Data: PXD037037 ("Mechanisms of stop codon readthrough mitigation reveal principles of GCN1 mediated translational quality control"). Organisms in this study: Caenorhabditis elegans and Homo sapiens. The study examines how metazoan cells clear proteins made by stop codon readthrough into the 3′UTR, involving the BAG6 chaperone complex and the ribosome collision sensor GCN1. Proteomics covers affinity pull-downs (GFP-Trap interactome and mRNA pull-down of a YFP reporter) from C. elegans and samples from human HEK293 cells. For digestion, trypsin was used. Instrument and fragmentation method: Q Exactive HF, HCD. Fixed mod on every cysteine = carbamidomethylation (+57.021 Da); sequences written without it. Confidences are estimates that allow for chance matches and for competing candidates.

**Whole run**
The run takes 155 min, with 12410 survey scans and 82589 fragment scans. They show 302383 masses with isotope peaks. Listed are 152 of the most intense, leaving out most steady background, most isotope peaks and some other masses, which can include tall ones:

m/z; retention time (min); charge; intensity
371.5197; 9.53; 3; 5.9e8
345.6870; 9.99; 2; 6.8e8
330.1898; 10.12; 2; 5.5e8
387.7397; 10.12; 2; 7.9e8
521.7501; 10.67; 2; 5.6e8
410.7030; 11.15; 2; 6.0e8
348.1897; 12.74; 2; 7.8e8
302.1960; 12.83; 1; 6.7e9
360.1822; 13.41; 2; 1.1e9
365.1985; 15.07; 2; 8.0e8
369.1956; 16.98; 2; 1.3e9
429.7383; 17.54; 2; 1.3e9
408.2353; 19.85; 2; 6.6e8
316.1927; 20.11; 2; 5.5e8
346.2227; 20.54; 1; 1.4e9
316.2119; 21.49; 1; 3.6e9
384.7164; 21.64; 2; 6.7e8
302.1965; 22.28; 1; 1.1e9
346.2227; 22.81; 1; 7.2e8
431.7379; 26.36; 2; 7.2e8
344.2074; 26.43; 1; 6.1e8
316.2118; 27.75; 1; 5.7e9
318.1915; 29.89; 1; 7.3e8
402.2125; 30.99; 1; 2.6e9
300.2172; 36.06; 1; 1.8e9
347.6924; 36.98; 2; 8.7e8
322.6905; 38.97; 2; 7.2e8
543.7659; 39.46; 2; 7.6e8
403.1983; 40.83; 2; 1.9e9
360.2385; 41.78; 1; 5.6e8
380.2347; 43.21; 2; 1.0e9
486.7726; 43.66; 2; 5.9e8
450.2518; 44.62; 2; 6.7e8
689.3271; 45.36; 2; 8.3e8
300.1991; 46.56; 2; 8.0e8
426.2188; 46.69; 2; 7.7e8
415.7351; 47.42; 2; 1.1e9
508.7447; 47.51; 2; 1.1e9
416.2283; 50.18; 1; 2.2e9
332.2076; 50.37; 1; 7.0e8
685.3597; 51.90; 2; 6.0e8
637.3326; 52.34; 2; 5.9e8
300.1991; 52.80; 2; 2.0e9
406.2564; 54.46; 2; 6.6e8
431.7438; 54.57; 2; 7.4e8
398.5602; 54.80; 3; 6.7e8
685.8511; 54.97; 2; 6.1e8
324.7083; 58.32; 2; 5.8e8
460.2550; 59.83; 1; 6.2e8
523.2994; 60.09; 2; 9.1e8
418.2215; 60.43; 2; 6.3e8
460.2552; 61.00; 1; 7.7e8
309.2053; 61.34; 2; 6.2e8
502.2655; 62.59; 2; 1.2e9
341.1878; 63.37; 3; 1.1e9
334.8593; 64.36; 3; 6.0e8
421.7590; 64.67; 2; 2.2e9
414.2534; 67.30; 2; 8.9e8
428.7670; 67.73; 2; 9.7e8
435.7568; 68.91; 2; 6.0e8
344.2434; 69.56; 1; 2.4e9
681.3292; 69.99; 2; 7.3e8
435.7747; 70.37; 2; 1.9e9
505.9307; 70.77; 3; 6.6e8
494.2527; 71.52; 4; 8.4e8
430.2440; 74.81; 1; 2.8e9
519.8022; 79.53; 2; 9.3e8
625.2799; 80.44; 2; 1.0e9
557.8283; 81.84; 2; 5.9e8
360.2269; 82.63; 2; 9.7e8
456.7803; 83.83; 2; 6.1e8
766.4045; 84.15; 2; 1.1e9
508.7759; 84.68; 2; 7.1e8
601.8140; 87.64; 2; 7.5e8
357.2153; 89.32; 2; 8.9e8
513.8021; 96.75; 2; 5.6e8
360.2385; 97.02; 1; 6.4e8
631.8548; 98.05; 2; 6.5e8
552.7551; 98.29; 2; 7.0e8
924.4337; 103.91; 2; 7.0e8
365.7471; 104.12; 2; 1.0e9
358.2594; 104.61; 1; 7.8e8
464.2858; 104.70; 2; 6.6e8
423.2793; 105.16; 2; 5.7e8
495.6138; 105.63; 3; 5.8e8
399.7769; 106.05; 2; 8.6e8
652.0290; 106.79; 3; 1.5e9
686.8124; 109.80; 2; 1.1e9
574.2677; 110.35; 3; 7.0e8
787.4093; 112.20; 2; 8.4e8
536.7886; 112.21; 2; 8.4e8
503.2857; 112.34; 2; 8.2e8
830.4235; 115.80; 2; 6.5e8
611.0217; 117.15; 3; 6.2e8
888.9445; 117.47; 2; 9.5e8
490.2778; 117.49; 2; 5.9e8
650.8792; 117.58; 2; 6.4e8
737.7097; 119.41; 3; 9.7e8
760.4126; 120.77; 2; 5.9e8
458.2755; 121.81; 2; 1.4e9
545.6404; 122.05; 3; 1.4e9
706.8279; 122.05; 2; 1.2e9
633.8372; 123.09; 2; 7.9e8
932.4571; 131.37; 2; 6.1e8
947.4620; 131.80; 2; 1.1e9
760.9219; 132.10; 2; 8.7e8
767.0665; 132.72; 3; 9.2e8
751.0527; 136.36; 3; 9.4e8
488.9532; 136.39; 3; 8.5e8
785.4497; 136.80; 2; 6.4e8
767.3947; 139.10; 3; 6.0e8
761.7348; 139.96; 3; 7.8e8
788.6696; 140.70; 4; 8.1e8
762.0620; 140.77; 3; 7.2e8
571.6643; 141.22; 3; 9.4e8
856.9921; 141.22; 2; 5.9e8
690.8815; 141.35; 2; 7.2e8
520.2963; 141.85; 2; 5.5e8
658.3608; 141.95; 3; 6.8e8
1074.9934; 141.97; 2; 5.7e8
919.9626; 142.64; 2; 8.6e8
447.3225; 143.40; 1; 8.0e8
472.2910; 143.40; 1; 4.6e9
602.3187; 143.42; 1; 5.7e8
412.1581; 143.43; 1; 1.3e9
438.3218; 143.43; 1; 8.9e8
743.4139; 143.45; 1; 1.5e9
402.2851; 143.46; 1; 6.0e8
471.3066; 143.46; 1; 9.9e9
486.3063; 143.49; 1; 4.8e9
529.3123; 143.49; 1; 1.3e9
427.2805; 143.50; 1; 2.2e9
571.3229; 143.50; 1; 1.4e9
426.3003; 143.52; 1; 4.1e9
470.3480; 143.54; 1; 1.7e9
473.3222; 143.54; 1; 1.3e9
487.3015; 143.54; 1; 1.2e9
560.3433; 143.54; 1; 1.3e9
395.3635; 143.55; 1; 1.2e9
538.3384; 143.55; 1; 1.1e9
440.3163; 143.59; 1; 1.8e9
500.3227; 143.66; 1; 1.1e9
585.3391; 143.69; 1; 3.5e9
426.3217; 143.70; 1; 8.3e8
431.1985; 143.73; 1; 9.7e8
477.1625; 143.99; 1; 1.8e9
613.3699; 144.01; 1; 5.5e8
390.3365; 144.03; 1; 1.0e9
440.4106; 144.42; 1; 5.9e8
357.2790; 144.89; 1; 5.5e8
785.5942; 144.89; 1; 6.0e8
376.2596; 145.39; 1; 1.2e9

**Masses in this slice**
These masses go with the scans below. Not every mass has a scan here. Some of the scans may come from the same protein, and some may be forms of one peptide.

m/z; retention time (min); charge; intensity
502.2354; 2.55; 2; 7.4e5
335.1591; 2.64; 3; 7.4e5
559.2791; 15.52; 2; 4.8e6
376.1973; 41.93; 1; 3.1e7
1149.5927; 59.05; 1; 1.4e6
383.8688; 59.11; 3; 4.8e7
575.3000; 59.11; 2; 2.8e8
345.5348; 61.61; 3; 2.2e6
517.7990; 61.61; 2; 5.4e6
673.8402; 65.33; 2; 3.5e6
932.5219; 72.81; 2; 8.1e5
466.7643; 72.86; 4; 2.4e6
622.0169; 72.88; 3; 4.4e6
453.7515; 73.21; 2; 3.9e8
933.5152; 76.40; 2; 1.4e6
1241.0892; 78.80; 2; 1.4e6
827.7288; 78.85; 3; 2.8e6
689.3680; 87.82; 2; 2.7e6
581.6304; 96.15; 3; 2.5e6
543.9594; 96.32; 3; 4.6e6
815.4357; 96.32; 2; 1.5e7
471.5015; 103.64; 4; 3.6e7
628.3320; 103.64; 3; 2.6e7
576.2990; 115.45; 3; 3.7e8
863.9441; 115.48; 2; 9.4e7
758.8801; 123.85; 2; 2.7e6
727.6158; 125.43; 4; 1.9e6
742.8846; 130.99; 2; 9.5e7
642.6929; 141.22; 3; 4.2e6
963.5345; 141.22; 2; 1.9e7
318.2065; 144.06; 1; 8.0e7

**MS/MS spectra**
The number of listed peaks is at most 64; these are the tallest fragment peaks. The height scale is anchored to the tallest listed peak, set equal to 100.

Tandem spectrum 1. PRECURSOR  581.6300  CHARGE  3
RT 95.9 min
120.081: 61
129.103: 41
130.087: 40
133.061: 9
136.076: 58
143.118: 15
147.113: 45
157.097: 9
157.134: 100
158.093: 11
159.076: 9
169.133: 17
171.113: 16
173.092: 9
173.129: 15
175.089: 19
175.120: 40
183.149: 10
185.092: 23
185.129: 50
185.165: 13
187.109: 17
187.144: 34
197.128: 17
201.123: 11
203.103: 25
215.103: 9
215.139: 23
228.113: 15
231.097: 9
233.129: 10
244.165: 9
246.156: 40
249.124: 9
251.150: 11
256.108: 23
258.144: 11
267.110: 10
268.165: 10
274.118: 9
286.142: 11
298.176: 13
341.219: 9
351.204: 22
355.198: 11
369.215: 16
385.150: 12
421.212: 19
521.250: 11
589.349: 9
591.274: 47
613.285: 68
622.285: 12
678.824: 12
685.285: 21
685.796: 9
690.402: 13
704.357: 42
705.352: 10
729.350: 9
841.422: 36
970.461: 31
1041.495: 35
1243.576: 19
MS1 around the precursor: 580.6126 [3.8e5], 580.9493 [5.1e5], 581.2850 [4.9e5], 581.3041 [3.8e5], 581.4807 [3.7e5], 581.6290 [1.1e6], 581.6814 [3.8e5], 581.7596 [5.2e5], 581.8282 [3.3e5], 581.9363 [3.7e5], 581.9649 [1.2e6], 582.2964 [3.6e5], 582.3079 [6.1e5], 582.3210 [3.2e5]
Fragment assignments: 175.12 (y1), 246.16 (y2), 591.27 (y5), 704.36 (y6), 841.42 (y7), 421.21 (y7 2+), 970.46 (y8), 1041.50 (y9), 521.25 (y9 2+), 1243.58 (y10), 622.29 (y10 2+), 678.82 (y11 2+), 729.35 (y12 2+), 185.13 (b2), 158.09 (y1-NH3), 613.29 (y10-H2O 2+), 268.17 (b3-H2O), 369.22 (b4-H2O), 157.13 (a2), 173.13 (internal LS-CO), 185.09 (internal TT-H2O), 187.14 (internal LT-CO), 197.13 (internal LT-H2O), 201.12 (internal LS), 203.10 (internal TT), 215.14 (internal LT), 251.15 (internal HL), 267.11 (internal EH), 274.12 (internal W(+15.99)A)
Ranked matches: {"ALTTIW(+15.99)AEHLSEEAR": "90%"}

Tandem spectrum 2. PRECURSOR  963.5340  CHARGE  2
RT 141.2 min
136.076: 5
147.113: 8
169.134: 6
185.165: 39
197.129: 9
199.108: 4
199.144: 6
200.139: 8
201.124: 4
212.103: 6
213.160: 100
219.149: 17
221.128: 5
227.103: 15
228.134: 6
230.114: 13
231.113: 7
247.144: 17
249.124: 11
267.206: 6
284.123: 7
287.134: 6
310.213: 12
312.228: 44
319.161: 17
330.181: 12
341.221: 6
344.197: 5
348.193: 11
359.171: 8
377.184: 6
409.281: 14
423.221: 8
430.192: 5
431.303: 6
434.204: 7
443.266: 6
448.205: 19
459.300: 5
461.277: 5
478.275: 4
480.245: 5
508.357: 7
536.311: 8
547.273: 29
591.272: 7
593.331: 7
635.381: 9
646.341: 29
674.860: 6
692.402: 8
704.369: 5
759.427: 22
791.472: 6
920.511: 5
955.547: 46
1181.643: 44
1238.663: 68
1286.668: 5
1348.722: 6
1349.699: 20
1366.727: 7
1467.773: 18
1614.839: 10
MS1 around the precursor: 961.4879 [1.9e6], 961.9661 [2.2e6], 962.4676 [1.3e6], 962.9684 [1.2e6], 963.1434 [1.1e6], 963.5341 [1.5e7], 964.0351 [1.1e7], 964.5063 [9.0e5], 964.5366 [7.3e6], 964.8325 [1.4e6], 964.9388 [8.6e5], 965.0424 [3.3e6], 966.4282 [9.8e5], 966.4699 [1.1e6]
Fragment assignments: 147.11 (y1), 319.16 (y3), 448.21 (y4), 547.27 (y5), 646.34 (y6), 759.43 (y7), 955.55 (y9), 478.28 (y9 2+), 1181.64 (y11), 1238.66 (y12), 1366.73 (y13), 1467.77 (y14), 1614.84 (y15), 213.16 (b2), 312.23 (b3), 459.30 (b4), 430.19 (y4-H2O), 1348.72 (y13-H2O), 1349.70 (y13-NH3), 674.86 (y13-H2O 2+), 185.17 (a2), 431.30 (a4), 169.13 (internal PV-CO), 197.13 (internal PV), 199.11 (internal PE-CO), 199.14 (internal VV), 212.10 (internal TQ-H2O), 219.15 (internal VF-CO), 221.13 (internal FT-CO), 227.10 (internal PE), 230.11 (internal TQ), 231.11 (internal FT-H2O), 247.14 (internal VF), 249.12 (internal FT), 284.12 (internal GPE), 287.13 (internal TQG), 310.21 (internal PVI), 330.18 (internal VFT-H2O), 348.19 (internal VFT), 359.17 (internal FTQ-H2O), 377.18 (internal FTQ), 409.28 (internal PVIV), 423.22 (internal PEPV), 434.20 (internal FTQG), 536.31 (internal PEPVI), 635.38 (internal PEPVIV)
Ranked matches: {"LVVFTQGPEPVIVVEGDK": "99%"}

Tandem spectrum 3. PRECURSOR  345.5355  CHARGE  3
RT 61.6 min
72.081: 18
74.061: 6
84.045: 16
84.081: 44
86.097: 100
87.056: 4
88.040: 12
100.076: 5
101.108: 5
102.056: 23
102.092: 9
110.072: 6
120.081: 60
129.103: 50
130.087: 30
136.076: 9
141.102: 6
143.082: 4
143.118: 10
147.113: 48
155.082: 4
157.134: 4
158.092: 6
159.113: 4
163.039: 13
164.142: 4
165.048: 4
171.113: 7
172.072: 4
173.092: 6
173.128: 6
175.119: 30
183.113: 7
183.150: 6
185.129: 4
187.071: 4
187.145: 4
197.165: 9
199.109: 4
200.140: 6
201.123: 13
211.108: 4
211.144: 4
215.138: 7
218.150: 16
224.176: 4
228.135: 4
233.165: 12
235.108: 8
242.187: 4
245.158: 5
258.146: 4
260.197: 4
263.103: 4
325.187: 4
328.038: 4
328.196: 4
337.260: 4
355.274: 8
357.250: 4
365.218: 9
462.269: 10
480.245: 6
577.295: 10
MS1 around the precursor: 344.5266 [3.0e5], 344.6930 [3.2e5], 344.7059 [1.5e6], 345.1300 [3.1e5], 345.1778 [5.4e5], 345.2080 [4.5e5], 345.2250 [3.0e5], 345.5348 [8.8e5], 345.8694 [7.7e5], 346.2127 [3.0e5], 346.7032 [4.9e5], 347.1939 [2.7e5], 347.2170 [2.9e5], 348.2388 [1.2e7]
Fragment assignments: 147.11 (y1), 74.06 (y1 2+), 218.15 (y2), 365.22 (y3), 183.11 (y3 2+), 480.25 (y4), 242.19 (b2), 355.27 (b3), 129.10 (y1-H2O), 130.09 (y1-NH3), 200.14 (y2-H2O), 201.12 (y2-NH3), 224.18 (b2-H2O), 337.26 (b3-H2O), 101.11 (a1), 187.07 (internal AD), 235.11 (internal DF-CO), 263.10 (internal DF), 84.05 (E-H2O immonium), 84.08 (K-NH3 immonium), 86.10 (L/I immonium), 88.04 (D immonium), 102.06 (E immonium), 120.08 (F immonium)
Ranked matches: {"KLIEADFAK": "99%"}

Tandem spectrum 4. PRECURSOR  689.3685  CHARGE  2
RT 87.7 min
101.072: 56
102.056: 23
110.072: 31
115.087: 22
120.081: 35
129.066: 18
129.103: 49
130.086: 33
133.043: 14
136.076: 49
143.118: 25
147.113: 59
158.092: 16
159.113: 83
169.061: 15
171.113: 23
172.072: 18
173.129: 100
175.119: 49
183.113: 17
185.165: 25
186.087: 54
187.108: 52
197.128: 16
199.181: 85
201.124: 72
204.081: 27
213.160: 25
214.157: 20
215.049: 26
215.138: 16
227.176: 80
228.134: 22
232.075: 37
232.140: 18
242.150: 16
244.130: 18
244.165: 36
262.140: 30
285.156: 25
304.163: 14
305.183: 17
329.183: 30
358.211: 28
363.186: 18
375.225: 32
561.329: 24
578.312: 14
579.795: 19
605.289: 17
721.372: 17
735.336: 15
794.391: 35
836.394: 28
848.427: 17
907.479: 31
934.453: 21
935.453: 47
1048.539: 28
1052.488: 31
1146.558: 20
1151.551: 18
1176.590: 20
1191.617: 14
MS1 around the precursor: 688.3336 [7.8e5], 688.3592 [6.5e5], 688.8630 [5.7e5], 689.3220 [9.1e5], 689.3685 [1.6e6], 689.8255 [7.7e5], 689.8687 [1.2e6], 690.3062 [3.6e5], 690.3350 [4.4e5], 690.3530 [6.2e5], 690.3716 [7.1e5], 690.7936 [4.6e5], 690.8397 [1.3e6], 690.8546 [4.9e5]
Fragment assignments: 147.11 (y1), 305.18 (y3), 578.31 (y6), 794.39 (y8), 907.48 (y9), 1191.62 (y12), 187.11 (b2), 244.13 (b3), 129.10 (y1-H2O), 130.09 (y1-NH3), 159.11 (a2)
Ranked matches: {"SVGNLLTDSSVGTK": "85%", "anything else": "15%"}

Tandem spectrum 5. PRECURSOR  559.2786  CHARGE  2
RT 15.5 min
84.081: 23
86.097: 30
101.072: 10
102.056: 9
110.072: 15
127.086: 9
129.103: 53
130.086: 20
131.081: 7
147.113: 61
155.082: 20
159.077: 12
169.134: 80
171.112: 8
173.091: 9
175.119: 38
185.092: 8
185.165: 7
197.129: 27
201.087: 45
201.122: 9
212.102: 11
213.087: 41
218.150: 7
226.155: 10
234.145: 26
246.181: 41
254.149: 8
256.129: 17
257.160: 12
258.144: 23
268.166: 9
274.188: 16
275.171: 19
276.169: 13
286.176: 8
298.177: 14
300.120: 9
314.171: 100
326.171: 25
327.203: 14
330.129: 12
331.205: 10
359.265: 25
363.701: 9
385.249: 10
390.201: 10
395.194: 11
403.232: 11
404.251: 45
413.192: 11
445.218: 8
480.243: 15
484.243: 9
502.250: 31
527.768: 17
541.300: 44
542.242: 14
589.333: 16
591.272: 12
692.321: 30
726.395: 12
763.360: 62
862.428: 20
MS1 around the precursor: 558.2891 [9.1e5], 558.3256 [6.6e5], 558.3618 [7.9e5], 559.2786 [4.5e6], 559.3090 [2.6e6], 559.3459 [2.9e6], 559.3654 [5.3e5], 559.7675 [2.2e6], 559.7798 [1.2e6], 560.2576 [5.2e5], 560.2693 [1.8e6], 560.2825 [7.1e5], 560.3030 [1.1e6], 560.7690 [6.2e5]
Fragment assignments: 147.11 (y1), 275.17 (y2), 390.20 (y3), 591.27 (y5), 692.32 (y6), 763.36 (y7), 862.43 (y8), 480.24 (y9 2+), 159.08 (b2), 256.13 (b3), 129.10 (y1-H2O), 130.09 (y1-NH3), 257.16 (y2-H2O), 258.14 (y2-NH3), 131.08 (a2), 254.15 (internal GPV), 268.17 (internal PVA), 84.08 (K-NH3 immonium), 101.07 (Q immonium)
Ranked matches: {"TGPVATSNDQK": "99%"}

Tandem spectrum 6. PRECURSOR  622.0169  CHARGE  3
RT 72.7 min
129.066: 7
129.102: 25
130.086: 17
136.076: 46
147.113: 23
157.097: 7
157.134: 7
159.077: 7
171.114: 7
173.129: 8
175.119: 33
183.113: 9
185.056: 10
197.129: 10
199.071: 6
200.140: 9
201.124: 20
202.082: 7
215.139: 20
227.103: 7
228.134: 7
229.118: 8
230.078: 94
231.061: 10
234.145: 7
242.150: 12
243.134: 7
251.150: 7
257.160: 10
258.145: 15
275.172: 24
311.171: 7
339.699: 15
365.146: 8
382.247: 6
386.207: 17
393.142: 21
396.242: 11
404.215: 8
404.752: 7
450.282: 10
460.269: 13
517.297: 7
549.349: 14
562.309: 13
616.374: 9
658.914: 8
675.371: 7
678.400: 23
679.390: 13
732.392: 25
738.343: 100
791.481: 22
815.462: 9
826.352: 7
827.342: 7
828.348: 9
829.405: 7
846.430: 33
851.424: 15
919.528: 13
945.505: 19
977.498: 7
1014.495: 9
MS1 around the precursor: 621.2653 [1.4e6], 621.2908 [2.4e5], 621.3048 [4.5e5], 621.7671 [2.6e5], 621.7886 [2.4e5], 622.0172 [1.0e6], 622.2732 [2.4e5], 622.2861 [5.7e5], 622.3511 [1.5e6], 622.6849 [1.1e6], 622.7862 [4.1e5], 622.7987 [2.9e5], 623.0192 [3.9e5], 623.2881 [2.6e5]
Fragment assignments: 147.11 (y1), 275.17 (y2), 404.22 (y3), 517.30 (y4), 675.37 (y6), 732.39 (y7), 846.43 (y8), 945.51 (y9), 200.14 (b2), 450.28 (b4), 549.35 (b5), 678.40 (b6), 339.70 (b6 2+), 791.48 (b7), 396.24 (b7 2+), 919.53 (b8), 460.27 (b8 2+), 129.10 (y1-H2O), 130.09 (y1-NH3), 257.16 (y2-H2O), 258.15 (y2-NH3), 386.21 (y3-H2O), 829.41 (y8-NH3), 183.11 (b2-NH3)
Ranked matches: {"KAHLVEIQVNGGTIEQK": "99%"}

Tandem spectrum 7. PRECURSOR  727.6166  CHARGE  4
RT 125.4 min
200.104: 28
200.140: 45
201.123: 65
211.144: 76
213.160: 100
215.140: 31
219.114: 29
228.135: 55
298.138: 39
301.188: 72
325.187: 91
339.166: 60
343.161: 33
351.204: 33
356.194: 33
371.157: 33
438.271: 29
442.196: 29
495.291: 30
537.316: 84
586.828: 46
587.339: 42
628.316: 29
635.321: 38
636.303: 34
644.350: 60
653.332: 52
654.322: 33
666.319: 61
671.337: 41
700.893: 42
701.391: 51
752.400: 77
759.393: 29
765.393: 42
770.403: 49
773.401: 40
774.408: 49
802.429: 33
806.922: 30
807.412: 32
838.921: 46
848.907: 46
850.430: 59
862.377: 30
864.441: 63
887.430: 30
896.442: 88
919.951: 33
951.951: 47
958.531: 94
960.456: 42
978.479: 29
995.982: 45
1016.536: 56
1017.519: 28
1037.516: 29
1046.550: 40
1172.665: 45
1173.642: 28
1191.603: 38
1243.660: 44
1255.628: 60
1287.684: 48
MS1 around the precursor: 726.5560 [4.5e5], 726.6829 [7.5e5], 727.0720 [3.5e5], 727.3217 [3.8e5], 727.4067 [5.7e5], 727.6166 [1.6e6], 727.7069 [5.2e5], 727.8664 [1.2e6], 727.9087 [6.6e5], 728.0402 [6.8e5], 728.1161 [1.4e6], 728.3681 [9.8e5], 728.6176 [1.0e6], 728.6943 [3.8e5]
Fragment assignments: 351.20 (y3), 701.39 (y6), 802.43 (y7), 958.53 (y9), 1172.67 (y11), 586.83 (y11 2+), 1287.68 (y12), 644.35 (y12 2+), 700.89 (y13 2+), 774.41 (y14 2+), 838.92 (y15 2+), 896.44 (y16 2+), 960.46 (y17 2+), 995.98 (y18 2+), 228.14 (b2), 356.19 (b3), 671.34 (b6), 770.40 (b7), 765.39 (y14-H2O 2+), 864.44 (y16-CH4SO 2+), 887.43 (y16-H2O 2+), 951.95 (y17-NH3 2+), 339.17 (b3-NH3), 653.33 (b6-H2O), 654.32 (b6-NH3), 752.40 (b7-H2O), 200.14 (a2), 200.10 (internal AQ), 201.12 (internal TV), 215.14 (internal TI), 219.11 (internal FA), 343.16 (internal QVD)
Ranked matches: {"QVQVDTVFAQDEM(+15.99)IDTIGVTRGHGFK": "99%"}

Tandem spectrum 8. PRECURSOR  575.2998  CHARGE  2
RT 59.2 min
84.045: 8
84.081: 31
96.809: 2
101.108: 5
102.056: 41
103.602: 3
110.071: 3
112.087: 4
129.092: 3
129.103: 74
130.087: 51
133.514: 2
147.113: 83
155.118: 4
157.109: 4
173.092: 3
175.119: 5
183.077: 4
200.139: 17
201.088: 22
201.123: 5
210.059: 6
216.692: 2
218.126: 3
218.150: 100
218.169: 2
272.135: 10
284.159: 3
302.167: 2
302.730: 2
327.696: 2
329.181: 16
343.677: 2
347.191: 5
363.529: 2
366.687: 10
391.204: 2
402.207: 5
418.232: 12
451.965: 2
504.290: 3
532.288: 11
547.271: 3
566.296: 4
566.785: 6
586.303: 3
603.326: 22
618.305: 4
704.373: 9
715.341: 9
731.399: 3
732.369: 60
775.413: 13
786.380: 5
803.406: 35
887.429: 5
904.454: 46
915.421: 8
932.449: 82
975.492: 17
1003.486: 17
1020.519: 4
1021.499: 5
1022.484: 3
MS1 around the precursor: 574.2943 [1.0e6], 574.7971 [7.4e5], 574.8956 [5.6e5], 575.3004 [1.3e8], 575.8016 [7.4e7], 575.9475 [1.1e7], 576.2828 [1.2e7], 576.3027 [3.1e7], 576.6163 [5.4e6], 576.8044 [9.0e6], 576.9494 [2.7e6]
Fragment assignments: 147.11 (y1), 218.15 (y2), 347.19 (y3), 418.23 (y4), 547.27 (y5), 618.31 (y6), 731.40 (y7), 272.14 (b2), 532.29 (b4), 603.33 (b5), 302.17 (b5 2+), 732.37 (b6), 366.69 (b6 2+), 803.41 (b7), 402.21 (b7 2+), 932.45 (b8), 1003.49 (b9), 129.10 (y1-H2O), 130.09 (y1-NH3), 200.14 (y2-H2O), 201.12 (y2-NH3), 329.18 (y3-H2O), 586.30 (b5-NH3), 715.34 (b6-NH3), 786.38 (b7-NH3), 915.42 (b8-NH3), 504.29 (a4), 704.37 (a6), 775.41 (a7), 904.45 (a8), 975.49 (a9), 566.30 (parent-H2O 2+), 566.79 (parent-NH3 2+), 173.09 (internal AE-CO), 183.08 (internal AE-H2O), 201.09 (internal AE), 84.05 (E-H2O immonium), 84.08 (K-NH3 immonium), 101.11 (K immonium), 102.06 (E immonium), 112.09 (R-NH3 immonium)
Ranked matches: {"RDFLAEAEAK": "99%"}

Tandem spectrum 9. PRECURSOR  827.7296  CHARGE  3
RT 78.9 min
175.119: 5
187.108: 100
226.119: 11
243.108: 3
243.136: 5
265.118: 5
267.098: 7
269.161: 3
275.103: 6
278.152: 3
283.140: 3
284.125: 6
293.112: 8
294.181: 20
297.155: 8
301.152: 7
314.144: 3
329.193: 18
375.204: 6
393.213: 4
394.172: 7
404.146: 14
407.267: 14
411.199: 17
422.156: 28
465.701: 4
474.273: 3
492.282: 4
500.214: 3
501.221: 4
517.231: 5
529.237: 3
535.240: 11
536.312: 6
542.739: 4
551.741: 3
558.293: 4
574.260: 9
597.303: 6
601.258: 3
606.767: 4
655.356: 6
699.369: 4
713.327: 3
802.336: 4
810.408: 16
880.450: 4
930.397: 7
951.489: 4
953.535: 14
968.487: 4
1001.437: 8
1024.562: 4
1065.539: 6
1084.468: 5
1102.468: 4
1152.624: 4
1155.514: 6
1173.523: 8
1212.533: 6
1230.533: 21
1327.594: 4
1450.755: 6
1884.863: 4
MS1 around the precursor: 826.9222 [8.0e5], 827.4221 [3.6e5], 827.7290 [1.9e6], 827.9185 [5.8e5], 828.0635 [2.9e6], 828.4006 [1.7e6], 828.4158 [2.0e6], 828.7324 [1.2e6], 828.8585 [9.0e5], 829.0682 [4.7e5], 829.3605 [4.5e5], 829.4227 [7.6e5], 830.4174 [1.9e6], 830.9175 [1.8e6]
Fragment assignments: 187.11 (y2), 301.15 (y3), 597.30 (y7), 500.21 (b5), 601.26 (b6), 802.34 (b8), 930.40 (b9), 465.70 (b9 2+), 1001.44 (b10), 501.22 (b10 2+), 1102.47 (b11), 551.74 (b11 2+), 1173.52 (b12), 1230.53 (b13), 1327.59 (b14), 1884.86 (b19), 283.14 (y3-H2O), 284.13 (y3-NH3), 1084.47 (b11-H2O), 542.74 (b11-H2O 2+), 1155.51 (b12-H2O), 1212.53 (b13-H2O), 606.77 (b13-H2O 2+), 226.12 (internal AGP), 243.11 (internal NQ), 297.16 (internal PAGA), 393.21 (internal PPPT), 411.20 (internal PAGAN), 492.28 (internal PPPTV), 558.29 (internal PPTVY)
Ranked matches: {"TSSSHTSNQATAGPPPTVYPAGANPA": "90%"}

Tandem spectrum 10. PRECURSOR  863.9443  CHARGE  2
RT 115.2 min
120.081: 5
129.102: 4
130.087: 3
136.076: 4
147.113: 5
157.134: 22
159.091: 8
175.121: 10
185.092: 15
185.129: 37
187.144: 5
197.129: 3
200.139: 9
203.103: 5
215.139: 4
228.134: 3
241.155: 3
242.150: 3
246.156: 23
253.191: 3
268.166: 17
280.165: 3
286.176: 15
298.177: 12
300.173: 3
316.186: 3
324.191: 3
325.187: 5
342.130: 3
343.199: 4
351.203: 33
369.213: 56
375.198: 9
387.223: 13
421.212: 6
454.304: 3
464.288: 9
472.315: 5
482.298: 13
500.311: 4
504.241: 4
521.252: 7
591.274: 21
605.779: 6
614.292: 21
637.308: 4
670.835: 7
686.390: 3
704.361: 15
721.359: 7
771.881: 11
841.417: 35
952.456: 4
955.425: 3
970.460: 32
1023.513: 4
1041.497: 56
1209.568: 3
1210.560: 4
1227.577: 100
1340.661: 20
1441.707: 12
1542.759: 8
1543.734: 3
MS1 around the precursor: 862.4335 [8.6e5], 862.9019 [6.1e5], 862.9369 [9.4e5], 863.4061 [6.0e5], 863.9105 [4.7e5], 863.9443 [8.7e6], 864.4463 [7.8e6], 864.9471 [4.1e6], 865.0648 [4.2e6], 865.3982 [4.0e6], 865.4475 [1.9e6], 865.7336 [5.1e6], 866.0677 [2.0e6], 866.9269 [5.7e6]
Against scan 1, this peptide measures about 15.99 Da lighter. Shared peaks include that scan's y2, y5, y6, y7, y7 2+, y8, y9 and y9 2+. Shifted by that mass, divided by the ion's charge: scan 1's y10 to 1227.58, y10 2+ to 614.29, y11 2+ to 670.84, y12 2+ to 721.36.
Fragment assignments: 175.12 (y1), 246.16 (y2), 375.20 (y3), 504.24 (y4), 591.27 (y5), 704.36 (y6), 841.42 (y7), 421.21 (y7 2+), 970.46 (y8), 1041.50 (y9), 521.25 (y9 2+), 1227.58 (y10), 614.29 (y10 2+), 1340.66 (y11), 670.84 (y11 2+), 1441.71 (y12), 721.36 (y12 2+), 1542.76 (y13), 771.88 (y13 2+), 185.13 (b2), 286.18 (b3), 387.22 (b4), 500.31 (b5), 686.39 (b6), 952.46 (y8-H2O), 1209.57 (y10-H2O), 1210.56 (y10-NH3), 605.78 (y10-NH3 2+), 268.17 (b3-H2O), 369.21 (b4-H2O), 482.30 (b5-H2O), 157.13 (a2), 472.32 (a5), 185.09 (internal TT-H2O), 187.14 (internal LT-CO), 197.13 (internal LT-H2O), 203.10 (internal TT), 215.14 (internal LT), 298.18 (internal LTT-H2O), 300.17 (internal IW), 316.19 (internal LTT), 159.09 (W immonium)
Ranked matches: {"ALTTIWAEHLSEEAR": "99%"}

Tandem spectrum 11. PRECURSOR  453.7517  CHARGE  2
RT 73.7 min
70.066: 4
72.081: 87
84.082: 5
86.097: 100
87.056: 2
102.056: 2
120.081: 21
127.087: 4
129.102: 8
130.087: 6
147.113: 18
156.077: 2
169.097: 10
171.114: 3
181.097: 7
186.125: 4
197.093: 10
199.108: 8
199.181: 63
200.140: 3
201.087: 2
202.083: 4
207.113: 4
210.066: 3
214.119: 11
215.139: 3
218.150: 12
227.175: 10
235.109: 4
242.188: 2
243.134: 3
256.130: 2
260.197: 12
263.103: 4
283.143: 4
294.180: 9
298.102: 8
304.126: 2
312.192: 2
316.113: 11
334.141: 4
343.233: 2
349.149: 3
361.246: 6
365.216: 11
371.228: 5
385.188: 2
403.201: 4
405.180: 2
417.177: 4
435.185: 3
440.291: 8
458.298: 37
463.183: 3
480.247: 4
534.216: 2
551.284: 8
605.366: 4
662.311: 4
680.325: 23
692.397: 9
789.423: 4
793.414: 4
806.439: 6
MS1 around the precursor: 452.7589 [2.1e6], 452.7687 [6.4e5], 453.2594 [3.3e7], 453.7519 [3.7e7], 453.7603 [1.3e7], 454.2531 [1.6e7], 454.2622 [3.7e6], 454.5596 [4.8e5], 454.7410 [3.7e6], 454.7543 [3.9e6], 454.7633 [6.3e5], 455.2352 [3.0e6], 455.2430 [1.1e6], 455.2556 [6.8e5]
Against scan 3, this peptide measures about 128.10 Da lighter. Shared peaks include that scan's y1, y2, y3 and y4. Moved by the same mass: scan 3's b3 to 227.18 (b2 here).
Fragment assignments: 147.11 (y1), 218.15 (y2), 365.22 (y3), 480.25 (y4), 551.28 (y5), 680.33 (y6), 793.41 (y7), 227.18 (b2), 129.10 (y1-H2O), 130.09 (y1-NH3), 200.14 (y2-H2O), 662.31 (y6-H2O), 199.18 (a2), 201.09 (internal EA), 215.14 (internal IE-CO), 235.11 (internal DF-CO), 243.13 (internal IE), 263.10 (internal DF), 298.10 (internal EAD-H2O), 316.11 (internal EAD), 334.14 (internal ADF), 405.18 (internal ADFA), 463.18 (internal EADF), 84.08 (K-NH3 immonium), 86.10 (L/I immonium), 102.06 (E immonium), 120.08 (F immonium)
Ranked matches: {"LIEADFAK": "99%"}

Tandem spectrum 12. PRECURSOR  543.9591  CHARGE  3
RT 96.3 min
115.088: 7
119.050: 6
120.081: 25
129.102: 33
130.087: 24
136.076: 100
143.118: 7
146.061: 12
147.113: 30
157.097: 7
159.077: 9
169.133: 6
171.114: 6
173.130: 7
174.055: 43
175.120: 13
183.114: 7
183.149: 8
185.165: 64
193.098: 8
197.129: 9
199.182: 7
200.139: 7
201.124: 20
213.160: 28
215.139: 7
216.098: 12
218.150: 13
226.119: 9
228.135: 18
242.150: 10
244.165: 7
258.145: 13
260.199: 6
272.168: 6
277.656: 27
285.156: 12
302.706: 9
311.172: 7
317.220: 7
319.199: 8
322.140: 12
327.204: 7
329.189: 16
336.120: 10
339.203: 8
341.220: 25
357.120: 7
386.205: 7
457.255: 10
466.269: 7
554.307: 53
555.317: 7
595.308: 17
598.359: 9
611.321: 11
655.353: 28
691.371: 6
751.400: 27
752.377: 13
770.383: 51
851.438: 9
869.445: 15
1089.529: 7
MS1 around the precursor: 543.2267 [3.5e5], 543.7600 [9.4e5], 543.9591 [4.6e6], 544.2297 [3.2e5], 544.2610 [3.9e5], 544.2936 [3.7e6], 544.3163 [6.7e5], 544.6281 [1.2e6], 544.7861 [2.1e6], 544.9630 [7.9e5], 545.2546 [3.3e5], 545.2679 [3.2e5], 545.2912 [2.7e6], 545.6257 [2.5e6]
Fragment assignments: 175.12 (y1), 272.17 (y2), 329.19 (y3), 457.26 (y4), 554.31 (y5), 277.66 (y5 2+), 655.35 (y6), 770.38 (y7), 869.45 (y8), 1089.53 (y10), 213.16 (b2), 341.22 (b4), 598.36 (b7), 752.38 (y7-H2O), 851.44 (y8-H2O), 185.17 (a2), 129.10 (internal GV-CO), 157.10 (internal GV), 159.08 (internal TG), 173.13 (internal VT-CO), 183.11 (internal VT-H2O), 201.12 (internal VT), 226.12 (internal PQ), 228.14 (internal AGV), 242.15 (internal IAG), 258.15 (internal GVT), 322.14 (internal TGY), 136.08 (Y immonium)
Ranked matches: {"VIAGVTGYVDTPQGPR": "99%"}

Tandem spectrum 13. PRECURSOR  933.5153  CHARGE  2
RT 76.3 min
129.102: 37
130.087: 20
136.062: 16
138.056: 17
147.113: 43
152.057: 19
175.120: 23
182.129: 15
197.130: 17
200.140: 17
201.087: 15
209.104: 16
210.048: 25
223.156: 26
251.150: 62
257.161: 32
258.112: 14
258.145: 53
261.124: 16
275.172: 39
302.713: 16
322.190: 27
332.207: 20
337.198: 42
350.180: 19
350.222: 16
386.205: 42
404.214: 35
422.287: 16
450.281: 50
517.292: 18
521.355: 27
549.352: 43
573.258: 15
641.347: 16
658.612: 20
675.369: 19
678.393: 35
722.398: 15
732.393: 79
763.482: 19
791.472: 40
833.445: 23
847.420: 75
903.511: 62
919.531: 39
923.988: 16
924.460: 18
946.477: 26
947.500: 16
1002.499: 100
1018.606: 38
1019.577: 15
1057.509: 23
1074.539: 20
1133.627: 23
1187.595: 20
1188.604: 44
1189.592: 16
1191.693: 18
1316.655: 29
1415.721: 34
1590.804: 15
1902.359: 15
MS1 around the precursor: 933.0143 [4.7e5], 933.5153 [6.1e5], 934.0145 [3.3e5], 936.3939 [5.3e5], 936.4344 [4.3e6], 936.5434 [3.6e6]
Fragment assignments: 147.11 (y1), 275.17 (y2), 404.21 (y3), 517.29 (y4), 675.37 (y6), 732.39 (y7), 847.42 (y8), 946.48 (y9), 1074.54 (y10), 1316.66 (y12), 1415.72 (y13), 833.45 (y15 2+), 200.14 (b2), 337.20 (b3), 450.28 (b4), 549.35 (b5), 678.39 (b6), 791.47 (b7), 919.53 (b8), 1018.61 (b9), 1133.63 (b10), 129.10 (y1-H2O), 130.09 (y1-NH3), 257.16 (y2-H2O), 258.15 (y2-NH3), 386.21 (y3-H2O), 1057.51 (y10-NH3), 182.13 (b2-H2O), 722.40 (b14-H2O 2+), 422.29 (a4), 521.36 (a5), 763.48 (a7), 923.99 (parent-H2O 2+), 209.10 (internal AH), 223.16 (internal HL-CO), 251.15 (internal HL), 322.19 (internal AHL)
Ranked matches: {"KAHLVEIQVN(+0.98)GGTIEQK via the M+1 peak": "90%"}

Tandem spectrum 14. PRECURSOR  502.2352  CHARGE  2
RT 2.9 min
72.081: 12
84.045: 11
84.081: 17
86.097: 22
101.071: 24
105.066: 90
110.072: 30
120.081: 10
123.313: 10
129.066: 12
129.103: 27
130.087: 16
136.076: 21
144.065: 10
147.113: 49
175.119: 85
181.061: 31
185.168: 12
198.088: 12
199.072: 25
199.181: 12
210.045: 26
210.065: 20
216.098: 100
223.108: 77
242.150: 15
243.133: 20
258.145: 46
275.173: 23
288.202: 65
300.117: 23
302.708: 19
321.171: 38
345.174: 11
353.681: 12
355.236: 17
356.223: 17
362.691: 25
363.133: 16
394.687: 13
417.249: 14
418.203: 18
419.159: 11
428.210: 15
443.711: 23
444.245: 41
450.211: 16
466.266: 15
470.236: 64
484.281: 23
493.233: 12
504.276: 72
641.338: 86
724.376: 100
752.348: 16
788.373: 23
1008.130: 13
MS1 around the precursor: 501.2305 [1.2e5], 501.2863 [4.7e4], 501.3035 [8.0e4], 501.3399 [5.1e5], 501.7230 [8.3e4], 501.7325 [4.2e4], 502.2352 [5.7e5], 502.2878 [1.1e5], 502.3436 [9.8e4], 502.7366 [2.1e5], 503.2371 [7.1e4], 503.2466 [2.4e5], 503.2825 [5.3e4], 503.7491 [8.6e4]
Fragment assignments: 175.12 (y1), 288.20 (y2), 417.25 (y3), 504.28 (y4), 641.34 (y5), 321.17 (y5 2+), 788.37 (y6), 394.69 (y6 2+), 216.10 (b2), 363.13 (b3), 724.38 (y6-CH4SO), 362.69 (y6-CH4SO 2+), 450.21 (y7-NH3 2+), 198.09 (b2-H2O), 199.07 (b2-NH3), 470.24 (parent-CH4SO 2+), 493.23 (parent-H2O 2+), 84.05 (E-H2O immonium), 86.10 (L/I immonium), 101.07 (Q immonium), 110.07 (H immonium)
Ranked matches: {"SQM(+15.99)HSELR": "99%"}

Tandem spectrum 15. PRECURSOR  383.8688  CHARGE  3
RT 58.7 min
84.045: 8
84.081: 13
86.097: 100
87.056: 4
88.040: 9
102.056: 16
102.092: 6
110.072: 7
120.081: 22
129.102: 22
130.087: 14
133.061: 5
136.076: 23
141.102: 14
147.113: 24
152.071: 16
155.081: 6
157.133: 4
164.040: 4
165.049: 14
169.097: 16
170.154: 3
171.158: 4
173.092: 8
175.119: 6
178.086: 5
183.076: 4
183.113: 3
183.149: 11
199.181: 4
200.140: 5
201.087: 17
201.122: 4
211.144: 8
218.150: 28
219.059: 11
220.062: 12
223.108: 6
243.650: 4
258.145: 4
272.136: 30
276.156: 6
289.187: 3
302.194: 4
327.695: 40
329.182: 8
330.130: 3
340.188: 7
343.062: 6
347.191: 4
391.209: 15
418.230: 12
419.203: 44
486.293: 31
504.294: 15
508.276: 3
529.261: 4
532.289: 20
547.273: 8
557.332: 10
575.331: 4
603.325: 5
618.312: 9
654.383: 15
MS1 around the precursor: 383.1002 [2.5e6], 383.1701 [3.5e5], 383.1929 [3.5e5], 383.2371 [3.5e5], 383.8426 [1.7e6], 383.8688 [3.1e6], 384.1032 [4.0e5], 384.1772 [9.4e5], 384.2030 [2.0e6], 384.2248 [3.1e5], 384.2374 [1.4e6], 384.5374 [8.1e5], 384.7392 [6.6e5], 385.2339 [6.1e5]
The same neutral mass as scan 8, at another charge. The peaks in common include that scan's b4, b5, y1, y2, y3, y4, y5 and y6.
Fragment assignments: 147.11 (y1), 218.15 (y2), 347.19 (y3), 418.23 (y4), 547.27 (y5), 618.31 (y6), 272.14 (b2), 419.20 (b3), 532.29 (b4), 603.33 (b5), 129.10 (y1-H2O), 130.09 (y1-NH3), 200.14 (y2-H2O), 201.12 (y2-NH3), 329.18 (y3-H2O), 529.26 (y5-H2O), 391.21 (a3), 504.29 (a4), 575.33 (a5), 173.09 (internal AE-CO), 183.08 (internal AE-H2O), 201.09 (internal AE), 330.13 (internal EAE), 84.05 (E-H2O immonium), 84.08 (K-NH3 immonium), 86.10 (L/I immonium), 88.04 (D immonium), 102.06 (E immonium), 120.08 (F immonium)
Ranked matches: {"RDFLAEAEAK": "99%"}

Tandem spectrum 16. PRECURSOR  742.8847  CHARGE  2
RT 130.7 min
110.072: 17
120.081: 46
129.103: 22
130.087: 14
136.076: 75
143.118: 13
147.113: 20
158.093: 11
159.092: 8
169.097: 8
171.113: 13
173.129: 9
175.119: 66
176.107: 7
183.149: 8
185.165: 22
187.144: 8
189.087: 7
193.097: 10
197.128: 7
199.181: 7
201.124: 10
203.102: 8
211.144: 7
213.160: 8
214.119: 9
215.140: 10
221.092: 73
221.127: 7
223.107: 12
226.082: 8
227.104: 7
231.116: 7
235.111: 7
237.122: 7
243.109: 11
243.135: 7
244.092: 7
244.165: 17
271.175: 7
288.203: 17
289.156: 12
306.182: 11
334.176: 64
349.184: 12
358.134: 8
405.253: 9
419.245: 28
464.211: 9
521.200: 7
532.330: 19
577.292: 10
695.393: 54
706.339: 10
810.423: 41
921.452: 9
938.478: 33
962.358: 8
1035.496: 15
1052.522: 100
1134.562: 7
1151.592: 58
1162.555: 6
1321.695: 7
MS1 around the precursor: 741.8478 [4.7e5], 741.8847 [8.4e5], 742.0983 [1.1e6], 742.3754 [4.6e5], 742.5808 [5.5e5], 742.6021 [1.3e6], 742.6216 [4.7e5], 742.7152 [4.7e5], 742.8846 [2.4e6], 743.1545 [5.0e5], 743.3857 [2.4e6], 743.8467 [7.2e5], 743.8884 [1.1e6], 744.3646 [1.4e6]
Fragment assignments: 175.12 (y1), 288.20 (y2), 419.25 (y3), 532.33 (y4), 695.39 (y5), 810.42 (y6), 938.48 (y7), 1052.52 (y8), 1151.59 (y9), 1321.70 (y11), 221.09 (b2), 334.18 (b3), 158.09 (y1-NH3), 271.18 (y2-NH3), 921.45 (y7-NH3), 1035.50 (y8-NH3), 1134.56 (y9-NH3), 193.10 (a2), 306.18 (a3), 143.12 (internal GI-CO), 171.11 (internal GI), 185.17 (internal IV-CO), 213.16 (internal IV), 214.12 (internal VN), 243.11 (internal NQ), 244.09 (internal QD), 358.13 (internal NQD), 521.20 (internal NQDY), 136.08 (Y immonium)
Ranked matches: {"YGIVNQDYIMLR": "99%"}

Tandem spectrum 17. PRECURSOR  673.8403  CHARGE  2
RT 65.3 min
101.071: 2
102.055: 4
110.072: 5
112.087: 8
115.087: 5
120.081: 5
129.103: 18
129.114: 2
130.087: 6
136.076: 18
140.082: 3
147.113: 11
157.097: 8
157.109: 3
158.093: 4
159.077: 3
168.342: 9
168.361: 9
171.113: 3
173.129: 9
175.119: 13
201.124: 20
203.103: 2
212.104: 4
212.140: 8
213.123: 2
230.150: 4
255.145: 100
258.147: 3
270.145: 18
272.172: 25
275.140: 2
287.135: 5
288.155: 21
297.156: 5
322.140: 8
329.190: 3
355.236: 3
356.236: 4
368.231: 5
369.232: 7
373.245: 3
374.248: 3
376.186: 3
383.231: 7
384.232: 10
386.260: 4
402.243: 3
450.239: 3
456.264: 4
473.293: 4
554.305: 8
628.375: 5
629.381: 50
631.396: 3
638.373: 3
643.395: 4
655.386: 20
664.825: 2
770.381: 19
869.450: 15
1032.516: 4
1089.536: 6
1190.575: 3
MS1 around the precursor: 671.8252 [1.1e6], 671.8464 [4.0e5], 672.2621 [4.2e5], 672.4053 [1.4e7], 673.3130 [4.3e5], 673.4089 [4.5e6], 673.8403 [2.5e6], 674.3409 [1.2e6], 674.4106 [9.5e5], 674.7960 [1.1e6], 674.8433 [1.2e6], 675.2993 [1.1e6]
Relative to scan 12, the neutral mass is about 283.19 Da lighter. The peaks in common include scan 12's y1, y2, y3, y5, y7, y8 and y10.
Fragment assignments: 175.12 (y1), 272.17 (y2), 329.19 (y3), 554.31 (y5), 770.38 (y7), 869.45 (y8), 1032.52 (y9), 1089.54 (y10), 1190.58 (y11), 157.10 (b2), 258.15 (b3), 157.11 (y1-H2O), 158.09 (y1-NH3), 255.15 (y2-NH3), 297.16 (b4-H2O), 129.10 (a2), 230.15 (a3), 159.08 (internal TG), 173.13 (internal VT-CO), 201.12 (internal VT), 322.14 (internal TGY), 101.07 (Q immonium), 112.09 (R-NH3 immonium), 129.11 (R immonium), 136.08 (Y immonium)
Ranked matches: {"GVTGYVDTPQGPR": "99%"}

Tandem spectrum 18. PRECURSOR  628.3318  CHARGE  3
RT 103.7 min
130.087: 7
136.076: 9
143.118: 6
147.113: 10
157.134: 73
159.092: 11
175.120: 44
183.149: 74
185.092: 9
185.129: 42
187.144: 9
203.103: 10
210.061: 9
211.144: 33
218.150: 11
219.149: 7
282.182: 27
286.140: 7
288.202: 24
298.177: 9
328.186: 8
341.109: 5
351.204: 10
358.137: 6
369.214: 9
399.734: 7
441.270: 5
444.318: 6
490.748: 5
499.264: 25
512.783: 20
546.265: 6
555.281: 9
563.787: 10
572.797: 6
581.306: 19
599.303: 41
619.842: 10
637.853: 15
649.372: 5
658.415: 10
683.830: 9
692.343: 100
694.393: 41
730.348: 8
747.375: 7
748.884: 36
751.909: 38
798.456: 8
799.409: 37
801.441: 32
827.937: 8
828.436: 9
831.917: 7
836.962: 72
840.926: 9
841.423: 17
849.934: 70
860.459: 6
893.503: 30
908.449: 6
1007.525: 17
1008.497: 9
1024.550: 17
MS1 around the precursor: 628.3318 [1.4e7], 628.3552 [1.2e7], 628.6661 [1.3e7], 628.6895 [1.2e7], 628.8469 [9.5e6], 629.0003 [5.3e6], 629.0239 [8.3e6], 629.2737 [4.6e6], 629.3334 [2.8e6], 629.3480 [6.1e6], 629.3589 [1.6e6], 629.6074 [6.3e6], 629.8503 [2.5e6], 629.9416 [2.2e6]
Compared with scan 10, the neutral mass is about 156.10 Da heavier. Recurring here: that scan's b2 and y1. Moved by the same mass, divided by the ion's charge: scan 10's y5 to 747.38 (y6 here), y6 to 860.46 (y7 here), y7 2+ to 499.26 (y8 2+ here), y9 2+ to 599.30 (y10 2+ here), y10 2+ to 692.34 (y11 2+ here).
Fragment assignments: 175.12 (y1), 747.38 (y6), 860.46 (y7), 499.26 (y8 2+), 563.79 (y9 2+), 599.30 (y10 2+), 692.34 (y11 2+), 748.88 (y12 2+), 799.41 (y13 2+), 849.93 (y14 2+), 185.13 (b2), 730.35 (y6-NH3), 490.75 (y8-NH3 2+), 683.83 (y11-NH3 2+), 840.93 (y14-H2O 2+), 841.42 (y14-NH3 2+), 369.21 (b4-H2O), 157.13 (a2), 185.09 (internal TT-H2O), 203.10 (internal TT), 159.09 (W immonium)
Ranked matches: {"ALTTIWAEHLSEEARR": "99%"}

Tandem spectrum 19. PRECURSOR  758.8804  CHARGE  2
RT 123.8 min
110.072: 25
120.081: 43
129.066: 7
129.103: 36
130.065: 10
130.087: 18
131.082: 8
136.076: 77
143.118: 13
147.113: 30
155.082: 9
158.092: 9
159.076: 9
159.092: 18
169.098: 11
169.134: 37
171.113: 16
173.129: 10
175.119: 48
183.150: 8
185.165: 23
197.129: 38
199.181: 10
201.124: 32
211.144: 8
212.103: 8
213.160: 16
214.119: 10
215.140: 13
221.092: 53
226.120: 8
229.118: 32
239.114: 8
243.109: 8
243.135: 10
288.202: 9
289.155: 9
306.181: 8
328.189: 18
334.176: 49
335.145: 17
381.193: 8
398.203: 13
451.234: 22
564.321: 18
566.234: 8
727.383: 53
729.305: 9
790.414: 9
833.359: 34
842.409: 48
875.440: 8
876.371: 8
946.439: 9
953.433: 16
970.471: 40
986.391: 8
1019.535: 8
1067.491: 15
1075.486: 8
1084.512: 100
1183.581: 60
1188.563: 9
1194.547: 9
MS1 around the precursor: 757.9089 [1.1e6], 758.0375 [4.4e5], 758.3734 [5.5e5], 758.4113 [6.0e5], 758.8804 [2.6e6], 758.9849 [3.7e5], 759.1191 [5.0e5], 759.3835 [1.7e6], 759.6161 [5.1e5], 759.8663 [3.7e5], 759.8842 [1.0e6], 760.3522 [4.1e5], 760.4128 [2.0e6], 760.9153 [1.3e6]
Against scan 16, the neutral mass is about 31.99 Da heavier. The peaks in common include that scan's b2, b3, y1 and y2. Shifted by that mass: scan 16's y3 to 451.23, y4 to 564.32, y5 to 727.38, y6 to 842.41, y7 to 970.47.
Fragment assignments: 175.12 (y1), 288.20 (y2), 451.23 (y3), 564.32 (y4), 727.38 (y5), 842.41 (y6), 970.47 (y7), 1084.51 (y8), 1183.58 (y9), 221.09 (b2), 334.18 (b3), 953.43 (b8), 158.09 (y1-NH3), 1067.49 (y8-NH3), 306.18 (a3), 143.12 (internal GI-CO), 171.11 (internal GI), 185.17 (internal IV-CO), 213.16 (internal IV), 214.12 (internal VN), 243.11 (internal NQ), 136.08 (Y immonium)
Ranked matches: {"YGIVNQDYIM(+31.99)LR": "90%"}

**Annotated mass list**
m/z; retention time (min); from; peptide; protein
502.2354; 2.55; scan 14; SQM(+15.99)HSELR; col-122
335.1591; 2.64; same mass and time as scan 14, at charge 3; SQM(+15.99)HSELR; col-122
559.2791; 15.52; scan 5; TGPVATSNDQK; acbp-3
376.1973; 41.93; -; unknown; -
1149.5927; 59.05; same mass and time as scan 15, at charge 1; RDFLAEAEAK; rpl-3
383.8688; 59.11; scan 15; RDFLAEAEAK; rpl-3
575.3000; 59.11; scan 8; RDFLAEAEAK; rpl-3
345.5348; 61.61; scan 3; KLIEADFAK; rpl-3
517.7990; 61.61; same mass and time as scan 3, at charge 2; KLIEADFAK; rpl-3
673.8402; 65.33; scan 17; GVTGYVDTPQGPR; rpl-3
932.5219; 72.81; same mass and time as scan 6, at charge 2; KAHLVEIQVNGGTIEQK; rpl-3
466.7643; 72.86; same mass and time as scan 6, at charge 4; KAHLVEIQVNGGTIEQK; rpl-3
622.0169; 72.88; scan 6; KAHLVEIQVNGGTIEQK; rpl-3
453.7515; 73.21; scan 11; LIEADFAK; rpl-3
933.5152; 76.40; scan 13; KAHLVEIQVN(+0.98)GGTIEQK via the M+1 peak; rpl-3
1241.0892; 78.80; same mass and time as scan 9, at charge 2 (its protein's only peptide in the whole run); TSSSHTSNQATAGPPPTVYPAGANPA; C18E9.9 (rests on one peptide)
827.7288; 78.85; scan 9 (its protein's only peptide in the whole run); TSSSHTSNQATAGPPPTVYPAGANPA; C18E9.9 (rests on one peptide)
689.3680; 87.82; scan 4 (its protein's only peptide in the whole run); SVGNLLTDSSVGTK; RING-type domain-containing protein (Q7JNM2) (rests on one peptide)
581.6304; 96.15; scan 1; ALTTIW(+15.99)AEHLSEEAR; rpl-3
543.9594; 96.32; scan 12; VIAGVTGYVDTPQGPR; rpl-3
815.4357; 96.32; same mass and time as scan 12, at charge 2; VIAGVTGYVDTPQGPR; rpl-3
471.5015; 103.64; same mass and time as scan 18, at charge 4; ALTTIWAEHLSEEARR; rpl-3
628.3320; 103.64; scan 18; ALTTIWAEHLSEEARR; rpl-3
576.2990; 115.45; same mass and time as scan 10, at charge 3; ALTTIWAEHLSEEAR; rpl-3
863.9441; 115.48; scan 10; ALTTIWAEHLSEEAR; rpl-3
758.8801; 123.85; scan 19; YGIVNQDYIM(+31.99)LR; rpl-3
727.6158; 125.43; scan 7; QVQVDTVFAQDEM(+15.99)IDTIGVTRGHGFK; rpl-3
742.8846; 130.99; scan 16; YGIVNQDYIMLR; rpl-3
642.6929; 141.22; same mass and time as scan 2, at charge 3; LVVFTQGPEPVIVVEGDK; adk-1
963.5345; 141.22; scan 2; LVVFTQGPEPVIVVEGDK; adk-1
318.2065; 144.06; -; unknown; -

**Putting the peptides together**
- Scans 1, 3, 6, 7, 8, 10, 11, 12, 13, 15, 16, 17, 18 and 19: 10 peptides of Large ribosomal subunit protein uL3 (rpl-3, P50880). These scans cover residues 85-116, 144-152, 177-193, 204-229, 320-331 and 391-400 of its 401 residues.